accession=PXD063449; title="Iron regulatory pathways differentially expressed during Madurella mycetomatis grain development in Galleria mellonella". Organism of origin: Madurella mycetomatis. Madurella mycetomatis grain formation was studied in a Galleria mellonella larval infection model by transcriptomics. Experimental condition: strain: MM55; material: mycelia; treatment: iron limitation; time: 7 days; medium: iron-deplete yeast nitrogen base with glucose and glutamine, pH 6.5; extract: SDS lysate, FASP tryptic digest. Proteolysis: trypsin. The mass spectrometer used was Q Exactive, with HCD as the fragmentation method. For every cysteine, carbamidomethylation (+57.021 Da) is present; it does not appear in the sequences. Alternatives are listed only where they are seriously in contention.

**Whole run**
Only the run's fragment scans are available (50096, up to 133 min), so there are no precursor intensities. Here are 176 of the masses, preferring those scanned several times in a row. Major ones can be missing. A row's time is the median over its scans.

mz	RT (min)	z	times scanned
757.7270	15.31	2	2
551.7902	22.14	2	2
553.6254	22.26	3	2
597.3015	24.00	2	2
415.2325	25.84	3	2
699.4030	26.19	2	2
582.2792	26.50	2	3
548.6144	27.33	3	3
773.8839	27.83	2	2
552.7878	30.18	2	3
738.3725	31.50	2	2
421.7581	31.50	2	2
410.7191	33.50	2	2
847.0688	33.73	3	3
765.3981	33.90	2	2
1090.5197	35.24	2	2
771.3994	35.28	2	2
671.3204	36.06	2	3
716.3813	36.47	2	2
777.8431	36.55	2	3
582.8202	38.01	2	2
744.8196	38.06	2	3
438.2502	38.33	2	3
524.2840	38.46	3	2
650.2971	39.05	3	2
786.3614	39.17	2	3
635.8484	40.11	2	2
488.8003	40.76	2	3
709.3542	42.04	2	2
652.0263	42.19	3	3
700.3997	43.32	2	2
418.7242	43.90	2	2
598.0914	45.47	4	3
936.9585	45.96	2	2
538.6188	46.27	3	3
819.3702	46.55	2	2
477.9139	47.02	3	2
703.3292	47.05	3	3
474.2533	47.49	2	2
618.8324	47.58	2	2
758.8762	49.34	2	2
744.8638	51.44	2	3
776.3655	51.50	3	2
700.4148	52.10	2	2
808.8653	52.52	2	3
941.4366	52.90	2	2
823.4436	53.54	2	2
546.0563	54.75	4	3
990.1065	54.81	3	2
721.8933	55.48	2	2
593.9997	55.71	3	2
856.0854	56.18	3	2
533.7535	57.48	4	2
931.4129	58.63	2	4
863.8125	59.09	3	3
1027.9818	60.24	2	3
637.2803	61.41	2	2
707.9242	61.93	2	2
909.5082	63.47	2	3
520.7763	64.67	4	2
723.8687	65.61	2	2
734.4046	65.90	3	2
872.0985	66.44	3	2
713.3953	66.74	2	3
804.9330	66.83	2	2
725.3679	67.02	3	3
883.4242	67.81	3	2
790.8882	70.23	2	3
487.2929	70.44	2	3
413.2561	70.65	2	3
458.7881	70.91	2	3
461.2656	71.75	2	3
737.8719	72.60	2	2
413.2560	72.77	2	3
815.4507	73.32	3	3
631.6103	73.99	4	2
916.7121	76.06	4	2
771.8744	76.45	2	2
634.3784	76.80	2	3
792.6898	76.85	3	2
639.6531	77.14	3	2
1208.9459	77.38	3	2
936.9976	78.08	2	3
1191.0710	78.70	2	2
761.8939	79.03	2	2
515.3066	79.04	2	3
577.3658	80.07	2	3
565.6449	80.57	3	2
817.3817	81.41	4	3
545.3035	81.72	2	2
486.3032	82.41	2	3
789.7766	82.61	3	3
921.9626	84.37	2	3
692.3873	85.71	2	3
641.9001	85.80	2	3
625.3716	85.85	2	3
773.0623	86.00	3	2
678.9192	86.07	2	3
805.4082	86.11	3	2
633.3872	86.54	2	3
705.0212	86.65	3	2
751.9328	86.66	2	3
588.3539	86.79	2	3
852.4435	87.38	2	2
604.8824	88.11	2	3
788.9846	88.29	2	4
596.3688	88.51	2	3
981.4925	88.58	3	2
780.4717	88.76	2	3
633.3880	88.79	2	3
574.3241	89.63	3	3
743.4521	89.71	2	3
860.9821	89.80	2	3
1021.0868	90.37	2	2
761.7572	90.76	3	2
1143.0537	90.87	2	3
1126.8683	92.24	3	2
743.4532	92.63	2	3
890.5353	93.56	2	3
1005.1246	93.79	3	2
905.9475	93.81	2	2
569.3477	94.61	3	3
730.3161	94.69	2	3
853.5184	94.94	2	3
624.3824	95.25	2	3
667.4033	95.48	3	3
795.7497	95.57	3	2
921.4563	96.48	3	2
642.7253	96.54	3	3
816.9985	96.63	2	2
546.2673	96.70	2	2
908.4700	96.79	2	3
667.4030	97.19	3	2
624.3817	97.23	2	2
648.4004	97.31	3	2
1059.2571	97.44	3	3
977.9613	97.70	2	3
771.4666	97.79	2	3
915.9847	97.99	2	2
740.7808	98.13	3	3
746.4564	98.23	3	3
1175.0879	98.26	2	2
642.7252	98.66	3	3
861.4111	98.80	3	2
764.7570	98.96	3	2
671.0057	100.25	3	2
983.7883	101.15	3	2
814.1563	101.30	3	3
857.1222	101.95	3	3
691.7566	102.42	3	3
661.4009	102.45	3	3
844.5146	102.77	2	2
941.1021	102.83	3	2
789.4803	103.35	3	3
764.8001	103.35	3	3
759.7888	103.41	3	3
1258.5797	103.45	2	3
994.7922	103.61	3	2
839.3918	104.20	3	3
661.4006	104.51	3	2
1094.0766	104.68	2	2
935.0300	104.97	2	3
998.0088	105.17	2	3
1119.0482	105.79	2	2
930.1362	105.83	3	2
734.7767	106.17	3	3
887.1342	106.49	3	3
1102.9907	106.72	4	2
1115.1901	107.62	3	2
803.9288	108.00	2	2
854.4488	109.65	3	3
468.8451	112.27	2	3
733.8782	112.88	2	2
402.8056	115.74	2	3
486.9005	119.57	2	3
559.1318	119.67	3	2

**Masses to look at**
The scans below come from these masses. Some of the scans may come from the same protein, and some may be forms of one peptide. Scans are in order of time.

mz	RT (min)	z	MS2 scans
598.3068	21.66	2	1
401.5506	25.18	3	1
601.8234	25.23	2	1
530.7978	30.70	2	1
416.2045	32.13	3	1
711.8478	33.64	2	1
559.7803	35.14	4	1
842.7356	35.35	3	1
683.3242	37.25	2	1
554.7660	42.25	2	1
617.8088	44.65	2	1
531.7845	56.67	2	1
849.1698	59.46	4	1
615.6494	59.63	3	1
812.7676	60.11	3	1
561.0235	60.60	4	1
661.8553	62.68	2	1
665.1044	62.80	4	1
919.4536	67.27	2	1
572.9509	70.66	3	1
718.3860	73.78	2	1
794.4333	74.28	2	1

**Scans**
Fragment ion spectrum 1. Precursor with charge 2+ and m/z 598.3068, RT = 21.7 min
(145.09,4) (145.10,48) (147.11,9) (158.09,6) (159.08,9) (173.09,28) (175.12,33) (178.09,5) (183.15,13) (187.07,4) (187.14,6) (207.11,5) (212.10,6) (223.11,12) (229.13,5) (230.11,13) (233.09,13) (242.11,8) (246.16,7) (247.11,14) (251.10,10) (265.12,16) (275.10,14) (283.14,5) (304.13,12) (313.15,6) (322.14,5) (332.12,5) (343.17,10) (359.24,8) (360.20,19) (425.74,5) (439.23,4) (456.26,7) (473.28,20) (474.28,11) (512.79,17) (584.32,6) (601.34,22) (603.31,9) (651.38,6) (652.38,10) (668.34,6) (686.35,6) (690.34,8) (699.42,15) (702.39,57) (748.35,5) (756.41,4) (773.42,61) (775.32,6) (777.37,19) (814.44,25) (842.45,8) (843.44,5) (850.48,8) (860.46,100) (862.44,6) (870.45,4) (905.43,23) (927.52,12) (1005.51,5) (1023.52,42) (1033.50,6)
Fragment ions: {"145.10": "a(2)", "158.09": "y(1)-NH3", "159.08": "internal SA", "173.09": "b(2)", "175.12": "y(1)", "212.10": "internal TQ-H2O", "223.11": "internal YS-CO", "229.13": "y(2)-NH3", "230.11": "internal TQ", "233.09": "internal YS-H2O", "246.16": "y(2)", "251.10": "internal YS", "304.13": "internal AYS-H2O", "322.14": "internal AYS", "343.17": "y(3)-NH3", "360.20": "y(3)", "456.26": "y(4)-NH3", "473.28": "y(4)", "584.32": "y(5)-NH3", "601.34": "y(5)", "702.39": "y(6)", "773.42": "y(7)", "842.45": "y(8)-H2O", "860.46": "y(8)", "1005.51": "y(9)-H2O", "1023.52": "y(9)"}
Best hit: TAYSATQINAR - firm, 99%
Protein: Serine--tRNA ligase, cytoplasmic (MMYC01_200713, A0A175WDN5)

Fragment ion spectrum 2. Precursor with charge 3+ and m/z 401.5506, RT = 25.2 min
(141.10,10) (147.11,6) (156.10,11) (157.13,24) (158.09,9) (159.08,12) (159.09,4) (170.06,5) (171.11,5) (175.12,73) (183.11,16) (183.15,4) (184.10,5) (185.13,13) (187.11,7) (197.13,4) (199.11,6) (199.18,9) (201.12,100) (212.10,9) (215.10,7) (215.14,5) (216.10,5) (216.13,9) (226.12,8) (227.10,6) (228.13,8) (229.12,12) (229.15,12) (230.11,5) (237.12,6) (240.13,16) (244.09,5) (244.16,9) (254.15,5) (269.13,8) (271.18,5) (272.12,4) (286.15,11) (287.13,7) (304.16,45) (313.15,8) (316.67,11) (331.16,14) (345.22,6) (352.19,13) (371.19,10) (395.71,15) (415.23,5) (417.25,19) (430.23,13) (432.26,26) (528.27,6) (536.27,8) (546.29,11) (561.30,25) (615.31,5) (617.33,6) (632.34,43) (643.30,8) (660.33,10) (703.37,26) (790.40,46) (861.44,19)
Fragment ions: {"157.13": "internal LA-CO", "158.09": "y(1)-NH3", "159.08": "internal AS", "175.12": "y(1)", "185.13": "internal LA", "201.12": "a(2)", "212.10": "internal ASA-H2O", "229.12": "b(2)", "230.11": "internal ASA", "272.12": "internal AAE", "286.15": "y(2)-H2O", "287.13": "y(2)-NH3", "304.16": "y(2)", "316.67": "y(5)²⁺", "352.19": "y(6)²⁺", "395.71": "y(7)²⁺", "415.23": "y(3)-NH3", "432.26": "y(3)", "561.30": "y(4)", "615.31": "y(5)-NH3", "632.34": "y(5)", "703.37": "y(6)", "790.40": "y(7)", "861.44": "y(8)"}
Best hit: DLLASAAEKER - firm, 99%
Protein: Serine--tRNA ligase, cytoplasmic (MMYC01_200713, A0A175WDN5)

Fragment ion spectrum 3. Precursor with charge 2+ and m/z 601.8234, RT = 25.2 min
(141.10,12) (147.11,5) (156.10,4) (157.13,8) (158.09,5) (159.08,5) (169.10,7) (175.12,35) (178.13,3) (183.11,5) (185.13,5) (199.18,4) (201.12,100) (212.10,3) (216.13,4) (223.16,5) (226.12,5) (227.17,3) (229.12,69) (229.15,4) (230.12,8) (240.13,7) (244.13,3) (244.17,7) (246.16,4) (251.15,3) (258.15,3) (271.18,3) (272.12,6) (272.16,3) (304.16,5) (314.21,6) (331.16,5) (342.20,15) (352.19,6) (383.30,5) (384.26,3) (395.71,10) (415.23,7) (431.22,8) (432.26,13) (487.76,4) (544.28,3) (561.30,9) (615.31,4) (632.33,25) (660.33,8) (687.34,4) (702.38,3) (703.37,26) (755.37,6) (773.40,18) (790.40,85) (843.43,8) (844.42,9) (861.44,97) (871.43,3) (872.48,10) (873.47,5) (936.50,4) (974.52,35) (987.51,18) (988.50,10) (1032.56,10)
Same neutral mass as scan 2, in a different charge state and at about the same time. The peaks in common include scan 2's y(3), y(4), y(5), y(6), y(6)²⁺, y(7), y(7)²⁺ and y(8).
Fragment ions: {"157.13": "internal LA-CO", "158.09": "y(1)-NH3", "159.08": "internal AS", "175.12": "y(1)", "185.13": "internal LA", "199.18": "internal LL-CO", "201.12": "a(2)", "227.17": "internal LL", "229.12": "b(2)", "240.13": "internal EK-H2O", "258.15": "internal EK", "272.12": "internal AAE", "272.16": "internal LAS", "304.16": "y(2)", "314.21": "a(3)", "342.20": "b(3)", "352.19": "y(6)²⁺", "395.71": "y(7)²⁺", "415.23": "y(3)-NH3", "431.22": "y(8)²⁺", "432.26": "y(3)", "487.76": "y(9)²⁺", "544.28": "y(4)-NH3", "561.30": "y(4)", "615.31": "y(5)-NH3", "632.33": "y(5)", "703.37": "y(6)", "790.40": "y(7)", "843.43": "y(8)-H2O", "844.42": "y(8)-NH3", "861.44": "y(8)", "974.52": "y(9)"}
Best hit: DLLASAAEKER - firm, 99%
Protein: Serine--tRNA ligase, cytoplasmic (MMYC01_200713, A0A175WDN5)

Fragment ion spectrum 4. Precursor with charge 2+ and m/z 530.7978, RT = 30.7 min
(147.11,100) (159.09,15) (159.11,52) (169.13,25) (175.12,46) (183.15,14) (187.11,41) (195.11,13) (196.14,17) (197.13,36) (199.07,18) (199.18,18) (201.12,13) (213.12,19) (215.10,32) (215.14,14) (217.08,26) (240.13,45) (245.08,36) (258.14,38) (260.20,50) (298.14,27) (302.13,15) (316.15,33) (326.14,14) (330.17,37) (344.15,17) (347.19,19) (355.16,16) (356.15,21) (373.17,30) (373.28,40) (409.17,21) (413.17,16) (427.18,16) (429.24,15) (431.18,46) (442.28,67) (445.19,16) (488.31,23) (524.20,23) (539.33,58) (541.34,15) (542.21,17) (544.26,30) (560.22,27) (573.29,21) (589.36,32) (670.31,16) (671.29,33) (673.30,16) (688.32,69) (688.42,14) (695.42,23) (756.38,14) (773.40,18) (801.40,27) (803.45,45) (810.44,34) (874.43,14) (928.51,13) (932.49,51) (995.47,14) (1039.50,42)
Fragment ions: {"147.11": "y(1)", "240.13": "b(2)-H2O", "258.14": "b(2)", "260.20": "y(2)", "298.14": "internal DVT-H2O", "316.15": "internal DVT", "326.14": "internal EDV-H2O", "330.17": "internal TDL", "344.15": "internal EDV", "355.16": "b(3)-H2O", "356.15": "b(3)-NH3", "373.17": "b(3)", "373.28": "y(3)", "429.24": "internal VTDL", "431.18": "internal DVTD", "445.19": "internal EDVT", "488.31": "y(4)", "573.29": "b(5)", "589.36": "y(5)", "670.31": "b(6)-H2O", "671.29": "b(6)-NH3", "688.32": "b(6)", "688.42": "y(6)", "773.40": "a(7)", "801.40": "b(7)", "803.45": "y(7)", "932.49": "y(8)"}
Best hit: KEDVTDLLK - firm, 99%
Protein: Serine--tRNA ligase, cytoplasmic (MMYC01_200713, A0A175WDN5)

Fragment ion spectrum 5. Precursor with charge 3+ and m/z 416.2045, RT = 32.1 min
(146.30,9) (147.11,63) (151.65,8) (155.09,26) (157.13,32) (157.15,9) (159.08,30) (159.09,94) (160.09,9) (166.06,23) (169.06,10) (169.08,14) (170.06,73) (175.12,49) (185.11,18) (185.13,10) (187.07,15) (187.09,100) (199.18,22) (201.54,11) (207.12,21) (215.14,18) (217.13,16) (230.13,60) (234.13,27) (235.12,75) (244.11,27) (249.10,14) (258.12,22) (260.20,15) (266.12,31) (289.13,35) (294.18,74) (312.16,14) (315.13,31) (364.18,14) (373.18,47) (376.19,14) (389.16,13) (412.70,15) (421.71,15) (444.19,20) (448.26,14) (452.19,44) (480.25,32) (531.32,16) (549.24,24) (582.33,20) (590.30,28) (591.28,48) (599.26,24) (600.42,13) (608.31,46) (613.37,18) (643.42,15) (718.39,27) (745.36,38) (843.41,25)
Fragment ions: {"147.11": "y(1)", "159.09": "imm. W", "160.09": "imm. W 13C", "230.13": "a(2)", "258.12": "b(2)", "294.18": "y(2)", "315.13": "internal QGE", "364.18": "y(6)-H2O²⁺", "373.18": "y(6)²⁺", "412.70": "b(7)²⁺", "421.71": "y(7)²⁺", "452.19": "internal HQGE", "480.25": "y(4)", "549.24": "internal PHQGE", "590.30": "y(5)-H2O", "591.28": "y(5)-NH3", "608.31": "y(5)", "745.36": "y(6)"}
Best hit: AWFPHQGEFK - firm, 99%
Protein: Serine--tRNA ligase, cytoplasmic (MMYC01_200713, A0A175WDN5)

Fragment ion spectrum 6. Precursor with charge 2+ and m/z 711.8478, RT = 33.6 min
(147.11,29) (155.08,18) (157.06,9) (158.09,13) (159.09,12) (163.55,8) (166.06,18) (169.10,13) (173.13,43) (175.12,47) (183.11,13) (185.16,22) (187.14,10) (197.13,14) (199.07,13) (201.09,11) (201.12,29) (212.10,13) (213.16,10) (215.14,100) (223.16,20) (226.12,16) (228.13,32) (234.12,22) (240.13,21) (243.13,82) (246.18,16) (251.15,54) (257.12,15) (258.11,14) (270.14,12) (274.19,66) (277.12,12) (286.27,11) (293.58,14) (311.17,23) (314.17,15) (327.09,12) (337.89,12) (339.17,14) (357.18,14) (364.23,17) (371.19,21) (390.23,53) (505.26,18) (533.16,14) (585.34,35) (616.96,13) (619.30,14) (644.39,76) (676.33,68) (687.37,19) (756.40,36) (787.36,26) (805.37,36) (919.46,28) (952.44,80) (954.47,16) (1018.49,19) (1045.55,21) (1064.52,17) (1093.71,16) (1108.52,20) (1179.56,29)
Fragment ions: {"147.11": "y(1)", "215.14": "a(2)", "228.13": "internal AGV", "243.13": "b(2)", "246.18": "y(2)", "258.11": "internal EAG", "314.17": "b(3)", "357.18": "internal EAGV", "371.19": "b(4)", "390.23": "y(4)", "505.26": "y(5)", "619.30": "y(6)", "676.33": "y(7)", "787.36": "y(8)-H2O", "805.37": "y(8)", "952.44": "y(9)", "1108.52": "y(11)", "1179.56": "y(12)"}
Best hit: LEAGVFEGNDGSVK as its M+1 isotope - firm, 99%
Protein: N-acetyltransferase p20 (MMYC01_202612, A0A175W9U9)

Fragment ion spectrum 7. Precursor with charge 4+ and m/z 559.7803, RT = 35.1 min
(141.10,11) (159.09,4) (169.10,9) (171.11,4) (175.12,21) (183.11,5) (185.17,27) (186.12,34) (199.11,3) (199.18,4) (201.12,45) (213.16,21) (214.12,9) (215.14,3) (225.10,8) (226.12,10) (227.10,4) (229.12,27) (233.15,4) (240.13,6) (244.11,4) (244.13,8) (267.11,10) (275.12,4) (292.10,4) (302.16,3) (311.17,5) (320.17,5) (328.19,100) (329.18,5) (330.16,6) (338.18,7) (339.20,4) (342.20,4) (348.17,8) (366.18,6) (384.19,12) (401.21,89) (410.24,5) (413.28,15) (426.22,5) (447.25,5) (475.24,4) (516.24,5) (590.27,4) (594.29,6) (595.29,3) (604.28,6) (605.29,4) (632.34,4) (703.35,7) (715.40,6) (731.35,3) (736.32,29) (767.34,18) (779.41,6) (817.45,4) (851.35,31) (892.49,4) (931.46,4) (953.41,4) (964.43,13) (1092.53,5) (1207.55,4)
Fragment ions: {"175.12": "y(1)", "186.12": "a(2)", "214.12": "b(2)", "320.17": "internal LSH-H2O", "328.19": "internal VLD", "338.18": "internal LSH", "342.20": "internal EVL", "348.17": "internal HEV-H2O", "366.18": "internal HEV", "384.19": "y(3)-NH3", "401.21": "y(3)", "475.24": "internal LSHH", "516.24": "y(4)", "604.28": "y(10)²⁺", "736.32": "y(6)", "779.41": "b(14)²⁺", "851.35": "y(7)", "964.43": "y(8)", "1092.53": "y(9)", "1207.55": "y(10)"}
Best hit: NVLSHHEVLDKLDGYDPER - firm, 99%
Protein: Serine--tRNA ligase, cytoplasmic (MMYC01_200713, A0A175WDN5)

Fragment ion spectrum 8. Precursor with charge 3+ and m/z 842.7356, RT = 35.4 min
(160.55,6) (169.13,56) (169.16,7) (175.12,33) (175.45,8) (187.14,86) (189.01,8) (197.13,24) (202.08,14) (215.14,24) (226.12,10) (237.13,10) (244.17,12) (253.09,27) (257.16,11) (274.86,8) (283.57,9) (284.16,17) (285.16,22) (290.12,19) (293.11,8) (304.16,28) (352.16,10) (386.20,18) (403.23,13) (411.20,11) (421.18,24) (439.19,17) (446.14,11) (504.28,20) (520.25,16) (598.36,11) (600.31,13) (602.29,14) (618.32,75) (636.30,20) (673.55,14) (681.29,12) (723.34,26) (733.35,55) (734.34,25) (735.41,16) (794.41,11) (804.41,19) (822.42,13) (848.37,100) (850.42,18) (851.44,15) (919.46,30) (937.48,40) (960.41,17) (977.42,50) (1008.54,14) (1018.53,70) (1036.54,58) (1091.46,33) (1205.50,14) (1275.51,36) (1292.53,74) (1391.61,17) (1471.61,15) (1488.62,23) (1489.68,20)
Fragment ions: {"175.12": "y(1)", "187.14": "a(2)", "197.13": "b(2)-H2O", "202.08": "internal SN", "215.14": "b(2)", "237.13": "internal VH", "244.17": "a(3)", "253.09": "internal HD", "284.16": "internal SVP", "304.16": "y(2)", "352.16": "internal VHD", "386.20": "b(4)", "403.23": "y(3)", "439.19": "internal VHDS", "504.28": "y(4)", "598.36": "b(6)", "600.31": "y(5)-H2O", "618.32": "y(5)", "733.35": "y(6)", "735.41": "b(7)", "848.37": "y(7)", "919.46": "b(9)-H2O", "937.48": "b(9)", "977.42": "y(8)", "1008.54": "a(10)", "1018.53": "b(10)-H2O", "1036.54": "b(10)", "1091.46": "y(9)", "1205.50": "y(10)", "1275.51": "y(11)-NH3", "1292.53": "y(11)", "1391.61": "y(12)", "1471.61": "y(13)-NH3"}
Best hit: TIGNIVHDSVPVSNNEDDNTVER as its M+2 isotope - firm, 99%
Protein: Serine--tRNA ligase, cytoplasmic (MMYC01_200713, A0A175WDN5)

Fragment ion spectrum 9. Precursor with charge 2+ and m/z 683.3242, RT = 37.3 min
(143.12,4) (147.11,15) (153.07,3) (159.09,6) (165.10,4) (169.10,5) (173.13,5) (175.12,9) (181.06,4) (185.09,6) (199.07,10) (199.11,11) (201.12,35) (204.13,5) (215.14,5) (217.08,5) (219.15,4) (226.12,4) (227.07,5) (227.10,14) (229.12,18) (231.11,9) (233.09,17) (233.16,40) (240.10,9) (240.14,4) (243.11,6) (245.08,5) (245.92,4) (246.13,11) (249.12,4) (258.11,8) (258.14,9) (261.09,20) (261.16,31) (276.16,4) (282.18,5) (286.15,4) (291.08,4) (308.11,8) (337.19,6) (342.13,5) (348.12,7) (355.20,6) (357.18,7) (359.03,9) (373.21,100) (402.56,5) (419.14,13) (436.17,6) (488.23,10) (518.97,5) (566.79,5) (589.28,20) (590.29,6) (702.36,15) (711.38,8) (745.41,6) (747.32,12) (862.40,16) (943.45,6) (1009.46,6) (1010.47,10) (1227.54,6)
Fragment ions: {"147.11": "y(1)", "201.12": "a(2)", "229.12": "b(2)", "258.14": "y(2)-H2O", "276.16": "y(2)", "342.13": "internal DPE", "355.20": "y(3)-H2O", "357.18": "b(3)", "373.21": "y(3)", "436.17": "internal QFC", "488.23": "y(4)", "589.28": "y(5)", "702.36": "y(6)", "862.40": "y(7)", "1009.46": "y(8)"}
Best hit: VEQFCITDPEK - firm, 99%
Protein: Serine--tRNA ligase, cytoplasmic (MMYC01_200713, A0A175WDN5)

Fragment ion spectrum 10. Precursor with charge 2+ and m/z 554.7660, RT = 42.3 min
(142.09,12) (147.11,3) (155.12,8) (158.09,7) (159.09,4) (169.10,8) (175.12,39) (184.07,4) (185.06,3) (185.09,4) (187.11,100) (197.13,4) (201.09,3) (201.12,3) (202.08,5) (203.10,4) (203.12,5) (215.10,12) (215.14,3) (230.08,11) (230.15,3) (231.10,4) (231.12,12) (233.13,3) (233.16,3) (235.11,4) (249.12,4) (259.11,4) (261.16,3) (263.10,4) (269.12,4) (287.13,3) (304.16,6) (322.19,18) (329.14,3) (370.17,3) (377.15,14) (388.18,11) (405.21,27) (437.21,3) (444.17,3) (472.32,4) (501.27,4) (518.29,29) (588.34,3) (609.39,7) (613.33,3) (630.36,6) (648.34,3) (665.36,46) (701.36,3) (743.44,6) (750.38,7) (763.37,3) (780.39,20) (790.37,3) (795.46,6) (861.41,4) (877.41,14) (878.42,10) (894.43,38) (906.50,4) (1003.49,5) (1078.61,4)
Fragment ions: {"158.09": "y(1)-NH3", "175.12": "y(1)", "187.11": "a(2)", "197.13": "internal IT-H2O", "202.08": "internal ND-CO", "203.10": "internal TE-CO", "215.10": "b(2)", "215.14": "internal IT", "230.08": "internal ND", "231.10": "internal TE", "233.16": "internal FI-CO", "235.11": "internal DF-CO", "261.16": "internal FI", "263.10": "internal DF", "287.13": "y(2)-NH3", "304.16": "y(2)", "329.14": "b(3)", "377.15": "internal NDF", "388.18": "y(3)-NH3", "405.21": "y(3)", "444.17": "b(4)", "501.27": "y(4)-NH3", "518.29": "y(4)", "648.34": "y(5)-NH3", "665.36": "y(5)", "763.37": "y(6)-NH3", "780.39": "y(6)", "877.41": "y(7)-NH3", "894.43": "y(7)"}
Best hit: DVNDFITER - firm, 99%
Protein: Serine--tRNA ligase, cytoplasmic (MMYC01_200713, A0A175WDN5)

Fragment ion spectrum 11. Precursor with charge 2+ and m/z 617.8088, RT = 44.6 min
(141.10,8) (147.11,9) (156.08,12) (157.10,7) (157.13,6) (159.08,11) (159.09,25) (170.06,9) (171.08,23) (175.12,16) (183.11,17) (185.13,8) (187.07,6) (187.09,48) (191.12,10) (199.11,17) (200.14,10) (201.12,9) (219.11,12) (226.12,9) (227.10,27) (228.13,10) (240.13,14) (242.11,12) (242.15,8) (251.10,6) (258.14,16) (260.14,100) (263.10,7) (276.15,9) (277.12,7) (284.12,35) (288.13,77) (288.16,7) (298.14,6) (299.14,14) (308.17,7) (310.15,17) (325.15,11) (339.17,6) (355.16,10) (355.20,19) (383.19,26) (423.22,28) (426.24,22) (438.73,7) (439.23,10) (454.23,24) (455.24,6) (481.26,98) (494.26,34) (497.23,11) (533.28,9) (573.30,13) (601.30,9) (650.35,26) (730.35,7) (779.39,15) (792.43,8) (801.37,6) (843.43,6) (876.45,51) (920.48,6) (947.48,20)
Fragment ions: {"147.11": "y(1)", "159.09": "imm. W", "228.13": "internal GVA", "258.14": "y(2)-H2O", "260.14": "a(2)", "276.15": "y(2)", "284.12": "internal PEG", "288.13": "b(2)", "288.16": "y(5)-H2O²⁺", "298.14": "internal APE", "355.16": "internal APEG", "383.19": "internal PEGV", "423.22": "y(3)", "438.73": "y(8)²⁺", "454.23": "internal PEGVA", "494.26": "y(4)", "601.30": "internal PEGVAF", "650.35": "y(6)", "779.39": "y(7)", "876.45": "y(8)", "947.48": "y(9)"}
Best hit: TWAPEGVAFEK - firm, 99%
Protein: Serine--tRNA ligase, cytoplasmic (MMYC01_200713, A0A175WDN5)

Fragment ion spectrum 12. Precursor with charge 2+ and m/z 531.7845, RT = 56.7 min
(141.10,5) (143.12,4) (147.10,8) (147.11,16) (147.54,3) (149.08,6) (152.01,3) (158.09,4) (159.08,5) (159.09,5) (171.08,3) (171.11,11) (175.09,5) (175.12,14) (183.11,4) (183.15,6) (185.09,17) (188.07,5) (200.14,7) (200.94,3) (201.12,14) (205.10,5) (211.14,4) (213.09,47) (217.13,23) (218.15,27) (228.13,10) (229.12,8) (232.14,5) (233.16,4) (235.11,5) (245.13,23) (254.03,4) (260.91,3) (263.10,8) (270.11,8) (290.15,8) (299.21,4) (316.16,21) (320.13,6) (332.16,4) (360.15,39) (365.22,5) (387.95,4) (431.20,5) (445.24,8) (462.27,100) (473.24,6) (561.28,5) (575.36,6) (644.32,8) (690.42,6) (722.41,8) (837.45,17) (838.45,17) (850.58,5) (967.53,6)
Fragment ions: {"147.11": "y(1)", "200.14": "y(2)-H2O", "201.12": "y(2)-NH3", "218.15": "y(2)", "316.16": "internal PFA", "360.15": "internal PDF", "365.22": "y(3)", "445.24": "y(4)-NH3", "462.27": "y(4)", "473.24": "internal PDFI", "575.36": "y(5)", "722.41": "y(6)", "837.45": "y(7)", "838.45": "y(7) 13C"}
Best hit: GAPDFIPFAK - firm, 99%
Protein: Serine--tRNA ligase, cytoplasmic (MMYC01_200713, A0A175WDN5)

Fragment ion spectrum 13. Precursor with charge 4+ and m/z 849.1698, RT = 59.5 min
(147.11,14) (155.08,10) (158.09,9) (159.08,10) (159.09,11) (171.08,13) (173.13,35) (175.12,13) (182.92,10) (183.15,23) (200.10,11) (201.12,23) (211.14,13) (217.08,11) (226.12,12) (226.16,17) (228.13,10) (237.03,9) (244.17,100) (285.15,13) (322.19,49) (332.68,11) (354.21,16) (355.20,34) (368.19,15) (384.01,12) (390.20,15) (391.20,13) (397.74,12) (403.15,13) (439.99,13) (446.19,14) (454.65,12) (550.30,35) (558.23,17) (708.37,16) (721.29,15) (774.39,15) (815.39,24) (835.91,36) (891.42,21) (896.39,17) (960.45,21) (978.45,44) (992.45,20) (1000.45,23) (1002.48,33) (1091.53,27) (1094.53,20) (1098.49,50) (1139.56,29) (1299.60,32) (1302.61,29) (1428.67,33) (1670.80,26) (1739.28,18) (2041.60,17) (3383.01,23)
Fragment ions: {"147.11": "y(1)", "159.08": "internal TG", "159.09": "imm. W", "173.13": "a(2)", "183.15": "internal PI-CO", "200.10": "internal QA", "201.12": "b(2)", "211.14": "internal PI", "217.08": "internal SE", "226.12": "internal QP", "226.16": "y(2)-H2O", "244.17": "y(2)", "354.21": "y(3)-H2O", "355.20": "y(3)-NH3", "446.19": "internal TSEQ", "815.39": "b(8)", "835.91": "y(14)²⁺", "891.42": "y(15)-NH3²⁺", "960.45": "b(9)-H2O", "978.45": "b(9)", "1002.48": "y(8)", "1091.53": "b(10)", "1139.56": "y(9)", "1302.61": "y(10)", "1670.80": "y(14)"}
Best hit: VTGDQADKYLIATSEQPISAYHSDEWLQPK as its M+3 isotope - good, 90%
Protein: Serine--tRNA ligase, cytoplasmic (MMYC01_200713, A0A175WDN5)

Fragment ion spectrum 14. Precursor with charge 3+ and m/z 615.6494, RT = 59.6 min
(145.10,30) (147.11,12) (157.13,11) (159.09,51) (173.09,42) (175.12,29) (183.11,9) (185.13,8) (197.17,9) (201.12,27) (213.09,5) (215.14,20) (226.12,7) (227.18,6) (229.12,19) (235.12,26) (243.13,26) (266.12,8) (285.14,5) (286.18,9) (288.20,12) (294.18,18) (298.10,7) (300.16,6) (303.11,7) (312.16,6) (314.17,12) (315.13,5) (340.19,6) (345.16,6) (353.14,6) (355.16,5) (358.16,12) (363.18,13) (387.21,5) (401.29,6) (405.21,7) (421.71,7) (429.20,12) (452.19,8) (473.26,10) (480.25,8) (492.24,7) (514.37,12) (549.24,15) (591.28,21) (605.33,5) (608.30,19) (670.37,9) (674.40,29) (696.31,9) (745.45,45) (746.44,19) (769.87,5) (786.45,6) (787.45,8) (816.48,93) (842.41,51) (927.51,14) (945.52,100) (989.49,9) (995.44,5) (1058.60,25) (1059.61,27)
Against scan 5, this peptide measures about 598.33 Da heavier. Recurring here: that scan's y(1), y(2), y(4), y(5) and y(7)²⁺.
Fragment ions: {"147.11": "y(1)", "159.09": "imm. W", "294.18": "y(2)", "314.17": "internal LEA", "315.13": "internal QGE", "340.19": "b(3)-NH3", "358.16": "internal DLE", "363.18": "internal PHQ", "405.21": "y(3)-H2O", "421.71": "y(7)²⁺", "429.20": "internal DLEA", "452.19": "internal HQGE", "480.25": "y(4)", "549.24": "internal PHQGE", "591.28": "y(5)-NH3", "608.30": "y(5)", "670.37": "b(6)", "696.31": "internal PHQGEF", "842.41": "y(7)", "989.49": "y(8)"}
Best hit: KLDLEAWFPHQGEFK - firm, 99%
Protein: Serine--tRNA ligase, cytoplasmic (MMYC01_200713, A0A175WDN5)

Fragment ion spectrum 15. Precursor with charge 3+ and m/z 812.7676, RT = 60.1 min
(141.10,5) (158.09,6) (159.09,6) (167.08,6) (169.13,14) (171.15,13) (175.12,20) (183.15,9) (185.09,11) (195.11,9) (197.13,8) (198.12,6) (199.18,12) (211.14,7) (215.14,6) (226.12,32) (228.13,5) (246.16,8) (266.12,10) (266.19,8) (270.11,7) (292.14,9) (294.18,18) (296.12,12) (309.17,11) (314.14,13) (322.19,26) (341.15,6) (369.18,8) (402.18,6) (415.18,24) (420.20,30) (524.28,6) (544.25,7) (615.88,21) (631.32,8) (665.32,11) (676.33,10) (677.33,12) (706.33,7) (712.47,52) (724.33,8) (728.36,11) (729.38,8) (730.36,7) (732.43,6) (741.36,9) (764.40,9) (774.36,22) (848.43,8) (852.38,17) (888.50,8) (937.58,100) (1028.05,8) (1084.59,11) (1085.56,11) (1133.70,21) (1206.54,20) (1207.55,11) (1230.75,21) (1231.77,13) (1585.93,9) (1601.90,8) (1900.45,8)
Fragment ions: {"158.09": "y(1)-NH3", "175.12": "y(1)", "292.14": "internal PGH", "294.18": "internal PPV", "314.14": "b(3)-H2O", "415.18": "b(4)-H2O", "420.20": "internal PGHQ", "615.88": "y(11)²⁺", "712.47": "y(6)", "724.33": "b(7)", "741.36": "b(14)-H2O²⁺", "852.38": "b(8)", "937.58": "y(8)", "1133.70": "y(10)", "1206.54": "b(11)", "1230.75": "y(11)"}
Best hit: [+42.0106]-STTTPGHQPQEPPVPQPILTLR - good, 90%
Protein: N-acetyltransferase p20 (MMYC01_202612, A0A175W9U9)

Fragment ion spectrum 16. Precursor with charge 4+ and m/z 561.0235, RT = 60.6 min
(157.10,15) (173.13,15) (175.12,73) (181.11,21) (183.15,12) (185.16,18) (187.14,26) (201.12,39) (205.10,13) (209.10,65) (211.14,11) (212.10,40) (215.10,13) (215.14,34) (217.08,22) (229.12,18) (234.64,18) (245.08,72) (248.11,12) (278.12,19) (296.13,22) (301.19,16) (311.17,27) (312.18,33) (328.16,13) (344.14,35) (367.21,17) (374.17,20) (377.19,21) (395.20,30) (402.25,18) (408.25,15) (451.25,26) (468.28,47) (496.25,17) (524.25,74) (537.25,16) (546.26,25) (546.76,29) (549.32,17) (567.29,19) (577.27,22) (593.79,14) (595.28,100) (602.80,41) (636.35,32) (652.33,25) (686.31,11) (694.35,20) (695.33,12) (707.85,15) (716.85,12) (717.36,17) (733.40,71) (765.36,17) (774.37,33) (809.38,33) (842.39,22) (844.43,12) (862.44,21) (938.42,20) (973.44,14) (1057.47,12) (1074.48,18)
Fragment ions: {"175.12": "y(1)", "181.11": "a(2)", "187.14": "internal IT-CO", "201.12": "internal VE-CO", "209.10": "b(2)", "215.10": "internal VD", "215.14": "internal IT", "217.08": "internal DE-CO", "229.12": "internal VE", "234.64": "y(3)²⁺", "245.08": "internal DE", "278.12": "b(3)-H2O", "296.13": "b(3)", "344.14": "internal VDE", "377.19": "b(4)-H2O", "395.20": "b(4)", "451.25": "y(3)-NH3", "468.28": "y(3)", "496.25": "a(5)", "524.25": "b(5)", "537.25": "y(8)-H2O²⁺", "546.26": "y(8)²⁺", "546.76": "y(8)²⁺ 13C", "567.29": "a(6)", "577.27": "b(6)-H2O", "593.79": "y(9)-H2O²⁺", "595.28": "b(6)", "602.80": "y(9)²⁺", "652.33": "y(10)²⁺", "694.35": "b(7)", "695.33": "y(5)-NH3", "707.85": "y(11)-H2O²⁺", "716.85": "y(11)²⁺", "717.36": "y(11)²⁺ 13C", "765.36": "b(14)²⁺", "774.37": "y(12)²⁺", "809.38": "b(8)", "842.39": "y(6)-NH3", "938.42": "b(9)", "973.44": "y(7)-NH3", "1074.48": "y(8)-NH3"}
Best hit: HASVEAVDEVITMFEDHRR - firm, 99%
Protein: Serine--tRNA ligase, cytoplasmic (MMYC01_200713, A0A175WDN5)
Probably mixed in: EYTPNVIEPSFGIGR (3+), giving y(4) 402.25, y(5) 549.32, y(6) 636.35, y(7) 733.40, y(8) 862.44

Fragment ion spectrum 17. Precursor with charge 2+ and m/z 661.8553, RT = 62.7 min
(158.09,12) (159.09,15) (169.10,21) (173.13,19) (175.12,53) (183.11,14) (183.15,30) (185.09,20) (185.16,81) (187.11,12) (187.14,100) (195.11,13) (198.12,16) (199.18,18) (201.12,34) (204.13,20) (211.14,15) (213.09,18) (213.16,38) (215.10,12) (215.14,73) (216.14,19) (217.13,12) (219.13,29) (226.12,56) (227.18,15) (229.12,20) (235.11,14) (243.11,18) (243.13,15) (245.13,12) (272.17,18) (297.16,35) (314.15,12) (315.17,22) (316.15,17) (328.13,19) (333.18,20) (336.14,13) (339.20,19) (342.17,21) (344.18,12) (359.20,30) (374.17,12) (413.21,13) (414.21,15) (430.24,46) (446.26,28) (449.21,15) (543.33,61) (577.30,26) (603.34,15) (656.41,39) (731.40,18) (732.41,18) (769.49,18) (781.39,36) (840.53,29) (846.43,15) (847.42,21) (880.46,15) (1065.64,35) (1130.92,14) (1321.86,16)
Fragment ions: {"185.16": "a(2)", "187.11": "y(2)-NH3", "204.13": "y(2)", "213.16": "b(2)", "315.17": "y(3)-H2O", "316.15": "y(3)-NH3", "333.18": "y(3)", "446.26": "y(4)", "577.30": "y(5)", "781.39": "y(7)", "880.46": "y(8)"}
Best hit: VLETVGFMLEGK - good, 95%
Protein: N-acetyltransferase p20 (MMYC01_202612, A0A175W9U9)
Probably mixed in: VDFSKPIQPQALLLAPSR (3+), giving y(1) 175.12, b(2) 215.10, y(3) 359.20, y(4) 430.24, y(5) 543.33, y(6) 656.41, y(7) 769.49, y(8) 840.53, y(10) 1065.64

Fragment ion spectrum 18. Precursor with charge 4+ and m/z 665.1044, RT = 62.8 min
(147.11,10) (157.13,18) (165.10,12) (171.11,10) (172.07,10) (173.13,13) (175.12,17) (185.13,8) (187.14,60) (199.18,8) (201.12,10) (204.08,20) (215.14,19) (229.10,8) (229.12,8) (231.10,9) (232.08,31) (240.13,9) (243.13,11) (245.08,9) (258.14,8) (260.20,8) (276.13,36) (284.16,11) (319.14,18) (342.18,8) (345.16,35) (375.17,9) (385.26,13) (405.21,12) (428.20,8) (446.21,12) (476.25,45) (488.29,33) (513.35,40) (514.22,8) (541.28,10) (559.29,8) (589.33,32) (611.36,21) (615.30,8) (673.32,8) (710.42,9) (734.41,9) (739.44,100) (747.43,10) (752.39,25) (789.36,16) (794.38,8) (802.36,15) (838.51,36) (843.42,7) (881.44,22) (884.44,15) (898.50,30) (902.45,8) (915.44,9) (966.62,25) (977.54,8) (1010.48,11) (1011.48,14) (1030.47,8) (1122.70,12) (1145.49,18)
Fragment ions: {"147.11": "y(1)", "187.14": "a(2)", "215.14": "b(2)", "345.16": "internal ICA", "375.17": "b(3)", "428.20": "b(4)-H2O", "446.21": "b(4)", "513.35": "y(4)", "541.28": "b(5)-H2O", "559.29": "b(5)", "734.41": "y(13)²⁺", "739.44": "y(6)", "838.51": "y(7)", "966.62": "y(8)", "1122.70": "y(10)"}
Best hit: TICAILENFQTEDGVKVPEPLRK - firm, 99%
Protein: Serine--tRNA ligase, cytoplasmic (MMYC01_200713, A0A175WDN5)

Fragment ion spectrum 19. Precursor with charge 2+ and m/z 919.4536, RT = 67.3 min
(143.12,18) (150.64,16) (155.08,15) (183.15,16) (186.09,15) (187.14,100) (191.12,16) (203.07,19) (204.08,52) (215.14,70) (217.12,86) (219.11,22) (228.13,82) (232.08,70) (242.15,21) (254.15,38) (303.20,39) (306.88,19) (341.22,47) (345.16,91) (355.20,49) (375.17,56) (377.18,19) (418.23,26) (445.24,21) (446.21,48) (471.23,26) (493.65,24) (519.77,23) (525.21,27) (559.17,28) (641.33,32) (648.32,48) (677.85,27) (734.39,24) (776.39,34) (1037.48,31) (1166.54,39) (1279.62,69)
Against scan 18, this peptide measures about 819.50 Da lighter. Shared peaks include that scan's b(2), b(3) and b(4). Shifted by that mass: that scan's y(10) to 303.20 (y(3) here).
Fragment ions: {"187.14": "a(2)", "215.14": "b(2)", "303.20": "y(3)", "345.16": "internal ICA", "375.17": "b(3)", "418.23": "y(4)", "446.21": "b(4)", "648.32": "y(6)", "776.39": "y(7)", "1037.48": "y(9)", "1166.54": "y(10)", "1279.62": "y(11)"}
Best hit: TICAILENFQTEDGVK - firm, 99%
Protein: Serine--tRNA ligase, cytoplasmic (MMYC01_200713, A0A175WDN5)

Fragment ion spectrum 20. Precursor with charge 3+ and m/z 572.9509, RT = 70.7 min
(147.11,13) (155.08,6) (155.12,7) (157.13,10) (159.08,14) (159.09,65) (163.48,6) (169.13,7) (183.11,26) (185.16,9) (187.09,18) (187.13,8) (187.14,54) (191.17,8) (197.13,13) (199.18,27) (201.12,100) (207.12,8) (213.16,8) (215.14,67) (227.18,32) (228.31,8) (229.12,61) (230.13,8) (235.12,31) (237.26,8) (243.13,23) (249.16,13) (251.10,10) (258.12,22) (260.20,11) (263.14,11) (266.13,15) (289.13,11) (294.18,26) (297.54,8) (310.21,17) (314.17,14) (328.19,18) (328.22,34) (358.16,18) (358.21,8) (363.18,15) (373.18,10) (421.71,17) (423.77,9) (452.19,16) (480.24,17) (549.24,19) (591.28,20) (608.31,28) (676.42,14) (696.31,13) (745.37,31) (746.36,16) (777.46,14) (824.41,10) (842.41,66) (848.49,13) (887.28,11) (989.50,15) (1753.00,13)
Compared with scan 14, the neutral mass is about 128.10 Da lighter. Recurring here: scan 14's y(1), y(2), y(4), y(5), y(7), y(7)²⁺ and y(8).
Fragment ions: {"147.11": "y(1)", "159.09": "imm. W", "201.12": "a(2)", "229.12": "b(2)", "294.18": "y(2)", "314.17": "internal LEA", "358.16": "internal DLE", "363.18": "internal PHQ", "373.18": "y(6)²⁺", "421.71": "y(7)²⁺", "452.19": "internal HQGE", "480.24": "y(4)", "549.24": "internal PHQGE", "591.28": "y(5)-NH3", "608.31": "y(5)", "696.31": "internal PHQGEF", "745.37": "y(6)", "824.41": "y(7)-H2O", "842.41": "y(7)", "989.50": "y(8)"}
Best hit: LDLEAWFPHQGEFK - firm, 99%
Protein: Serine--tRNA ligase, cytoplasmic (MMYC01_200713, A0A175WDN5)

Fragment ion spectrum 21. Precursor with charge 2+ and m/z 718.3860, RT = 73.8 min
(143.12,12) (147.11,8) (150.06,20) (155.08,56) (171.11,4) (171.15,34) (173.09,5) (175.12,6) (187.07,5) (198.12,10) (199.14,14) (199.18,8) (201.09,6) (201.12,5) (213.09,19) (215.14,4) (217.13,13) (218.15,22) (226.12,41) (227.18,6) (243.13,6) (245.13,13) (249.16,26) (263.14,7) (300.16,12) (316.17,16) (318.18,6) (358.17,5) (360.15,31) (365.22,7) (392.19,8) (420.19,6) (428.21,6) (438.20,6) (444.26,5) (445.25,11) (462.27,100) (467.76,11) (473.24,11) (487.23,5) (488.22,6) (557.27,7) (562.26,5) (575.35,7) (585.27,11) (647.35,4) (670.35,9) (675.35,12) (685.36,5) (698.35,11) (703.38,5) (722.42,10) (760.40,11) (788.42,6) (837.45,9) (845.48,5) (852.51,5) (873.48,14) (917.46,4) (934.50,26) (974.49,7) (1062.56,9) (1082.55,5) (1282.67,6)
Compared with scan 12, this peptide measures about 373.20 Da heavier. The peaks in common include that scan's y(1), y(2), y(3), y(4), y(5), y(6) and y(7).
Fragment ions: {"147.11": "y(1)", "201.12": "y(2)-NH3", "218.15": "y(2)", "226.12": "internal PGA", "249.16": "a(2)", "316.17": "internal PFA", "360.15": "internal PDF", "365.22": "y(3)", "438.20": "internal PGAPD", "444.26": "y(4)-H2O", "445.25": "y(4)-NH3", "462.27": "y(4)", "467.76": "y(8)²⁺", "473.24": "internal PDFI", "575.35": "y(5)", "585.27": "internal PGAPDF", "722.42": "y(6)", "837.45": "y(7)", "934.50": "y(8)", "974.49": "b(9)", "1062.56": "y(10)"}
Best hit: YLPGAPDFIPFAK - firm, 99%
Protein: Serine--tRNA ligase, cytoplasmic (MMYC01_200713, A0A175WDN5)

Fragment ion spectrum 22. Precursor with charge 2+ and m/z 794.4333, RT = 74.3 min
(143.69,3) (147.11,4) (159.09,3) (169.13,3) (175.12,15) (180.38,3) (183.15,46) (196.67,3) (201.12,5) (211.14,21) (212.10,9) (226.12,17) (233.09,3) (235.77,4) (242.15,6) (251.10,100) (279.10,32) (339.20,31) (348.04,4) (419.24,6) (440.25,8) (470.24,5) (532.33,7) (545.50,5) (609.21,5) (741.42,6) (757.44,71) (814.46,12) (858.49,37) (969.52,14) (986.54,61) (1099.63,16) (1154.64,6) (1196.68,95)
Fragment ions: {"175.12": "y(1)", "183.15": "internal IP-CO", "211.14": "internal IP", "226.12": "internal PQ", "242.15": "internal LQ", "251.10": "a(2)", "279.10": "b(2)", "339.20": "internal PLQ", "419.24": "y(3)", "440.25": "internal PLQT", "470.24": "internal PQLM", "532.33": "y(4)", "757.44": "y(6)", "858.49": "y(7)", "969.52": "y(8)-NH3", "986.54": "y(8)", "1099.63": "y(9)", "1196.68": "y(10)"}
Best hit: DYIPLQTPQLMLR - firm, 99%
Protein: Serine--tRNA ligase, cytoplasmic (MMYC01_200713, A0A175WDN5)

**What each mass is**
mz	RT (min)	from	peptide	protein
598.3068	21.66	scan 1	TAYSATQINAR	Serine--tRNA ligase, cytoplasmic (A0A175WDN5)
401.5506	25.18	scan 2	DLLASAAEKER	Serine--tRNA ligase, cytoplasmic (A0A175WDN5)
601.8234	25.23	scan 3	DLLASAAEKER	Serine--tRNA ligase, cytoplasmic (A0A175WDN5)
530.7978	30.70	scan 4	KEDVTDLLK	Serine--tRNA ligase, cytoplasmic (A0A175WDN5)
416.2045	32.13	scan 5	AWFPHQGEFK	Serine--tRNA ligase, cytoplasmic (A0A175WDN5)
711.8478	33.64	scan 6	LEAGVFEGNDGSVK as its M+1 isotope	N-acetyltransferase p20 (A0A175W9U9)
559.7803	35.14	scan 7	NVLSHHEVLDKLDGYDPER	Serine--tRNA ligase, cytoplasmic (A0A175WDN5)
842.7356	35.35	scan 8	TIGNIVHDSVPVSNNEDDNTVER as its M+2 isotope	Serine--tRNA ligase, cytoplasmic (A0A175WDN5)
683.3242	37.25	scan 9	VEQFCITDPEK	Serine--tRNA ligase, cytoplasmic (A0A175WDN5)
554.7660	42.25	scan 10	DVNDFITER	Serine--tRNA ligase, cytoplasmic (A0A175WDN5)
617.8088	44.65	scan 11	TWAPEGVAFEK	Serine--tRNA ligase, cytoplasmic (A0A175WDN5)
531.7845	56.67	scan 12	GAPDFIPFAK	Serine--tRNA ligase, cytoplasmic (A0A175WDN5)
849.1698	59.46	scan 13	VTGDQADKYLIATSEQPISAYHSDEWLQPK as its M+3 isotope	Serine--tRNA ligase, cytoplasmic (A0A175WDN5)
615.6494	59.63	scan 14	KLDLEAWFPHQGEFK	Serine--tRNA ligase, cytoplasmic (A0A175WDN5)
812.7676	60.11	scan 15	[+42.0106]-STTTPGHQPQEPPVPQPILTLR	N-acetyltransferase p20 (A0A175W9U9)
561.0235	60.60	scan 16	HASVEAVDEVITMFEDHRR	Serine--tRNA ligase, cytoplasmic (A0A175WDN5)
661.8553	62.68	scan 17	VLETVGFMLEGK	N-acetyltransferase p20 (A0A175W9U9)
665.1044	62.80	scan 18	TICAILENFQTEDGVKVPEPLRK	Serine--tRNA ligase, cytoplasmic (A0A175WDN5)
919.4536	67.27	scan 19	TICAILENFQTEDGVK	Serine--tRNA ligase, cytoplasmic (A0A175WDN5)
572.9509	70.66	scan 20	LDLEAWFPHQGEFK	Serine--tRNA ligase, cytoplasmic (A0A175WDN5)
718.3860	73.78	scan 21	YLPGAPDFIPFAK	Serine--tRNA ligase, cytoplasmic (A0A175WDN5)
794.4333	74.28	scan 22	DYIPLQTPQLMLR	Serine--tRNA ligase, cytoplasmic (A0A175WDN5)

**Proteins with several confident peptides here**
- Scans 1, 2, 3, 4, 5, 7, 8, 9, 10, 11, 12, 13, 14, 16, 18, 19, 20, 21 and 22: 18 peptides of Serine--tRNA ligase, cytoplasmic (MMYC01_200713, A0A175WDN5). These scans cover residues 3-11, 26-55, 70-78, 89-99, 107-140, 142-160, 195-207, 226-255, 291-301, 341-355 and 401-436 of its 447 residues.
- Scans 6, 15 and 17: 3 peptides of N-acetyltransferase p20 (MMYC01_202612, A0A175W9U9). These scans cover residues 2-23 and 153-178 of its 214 residues.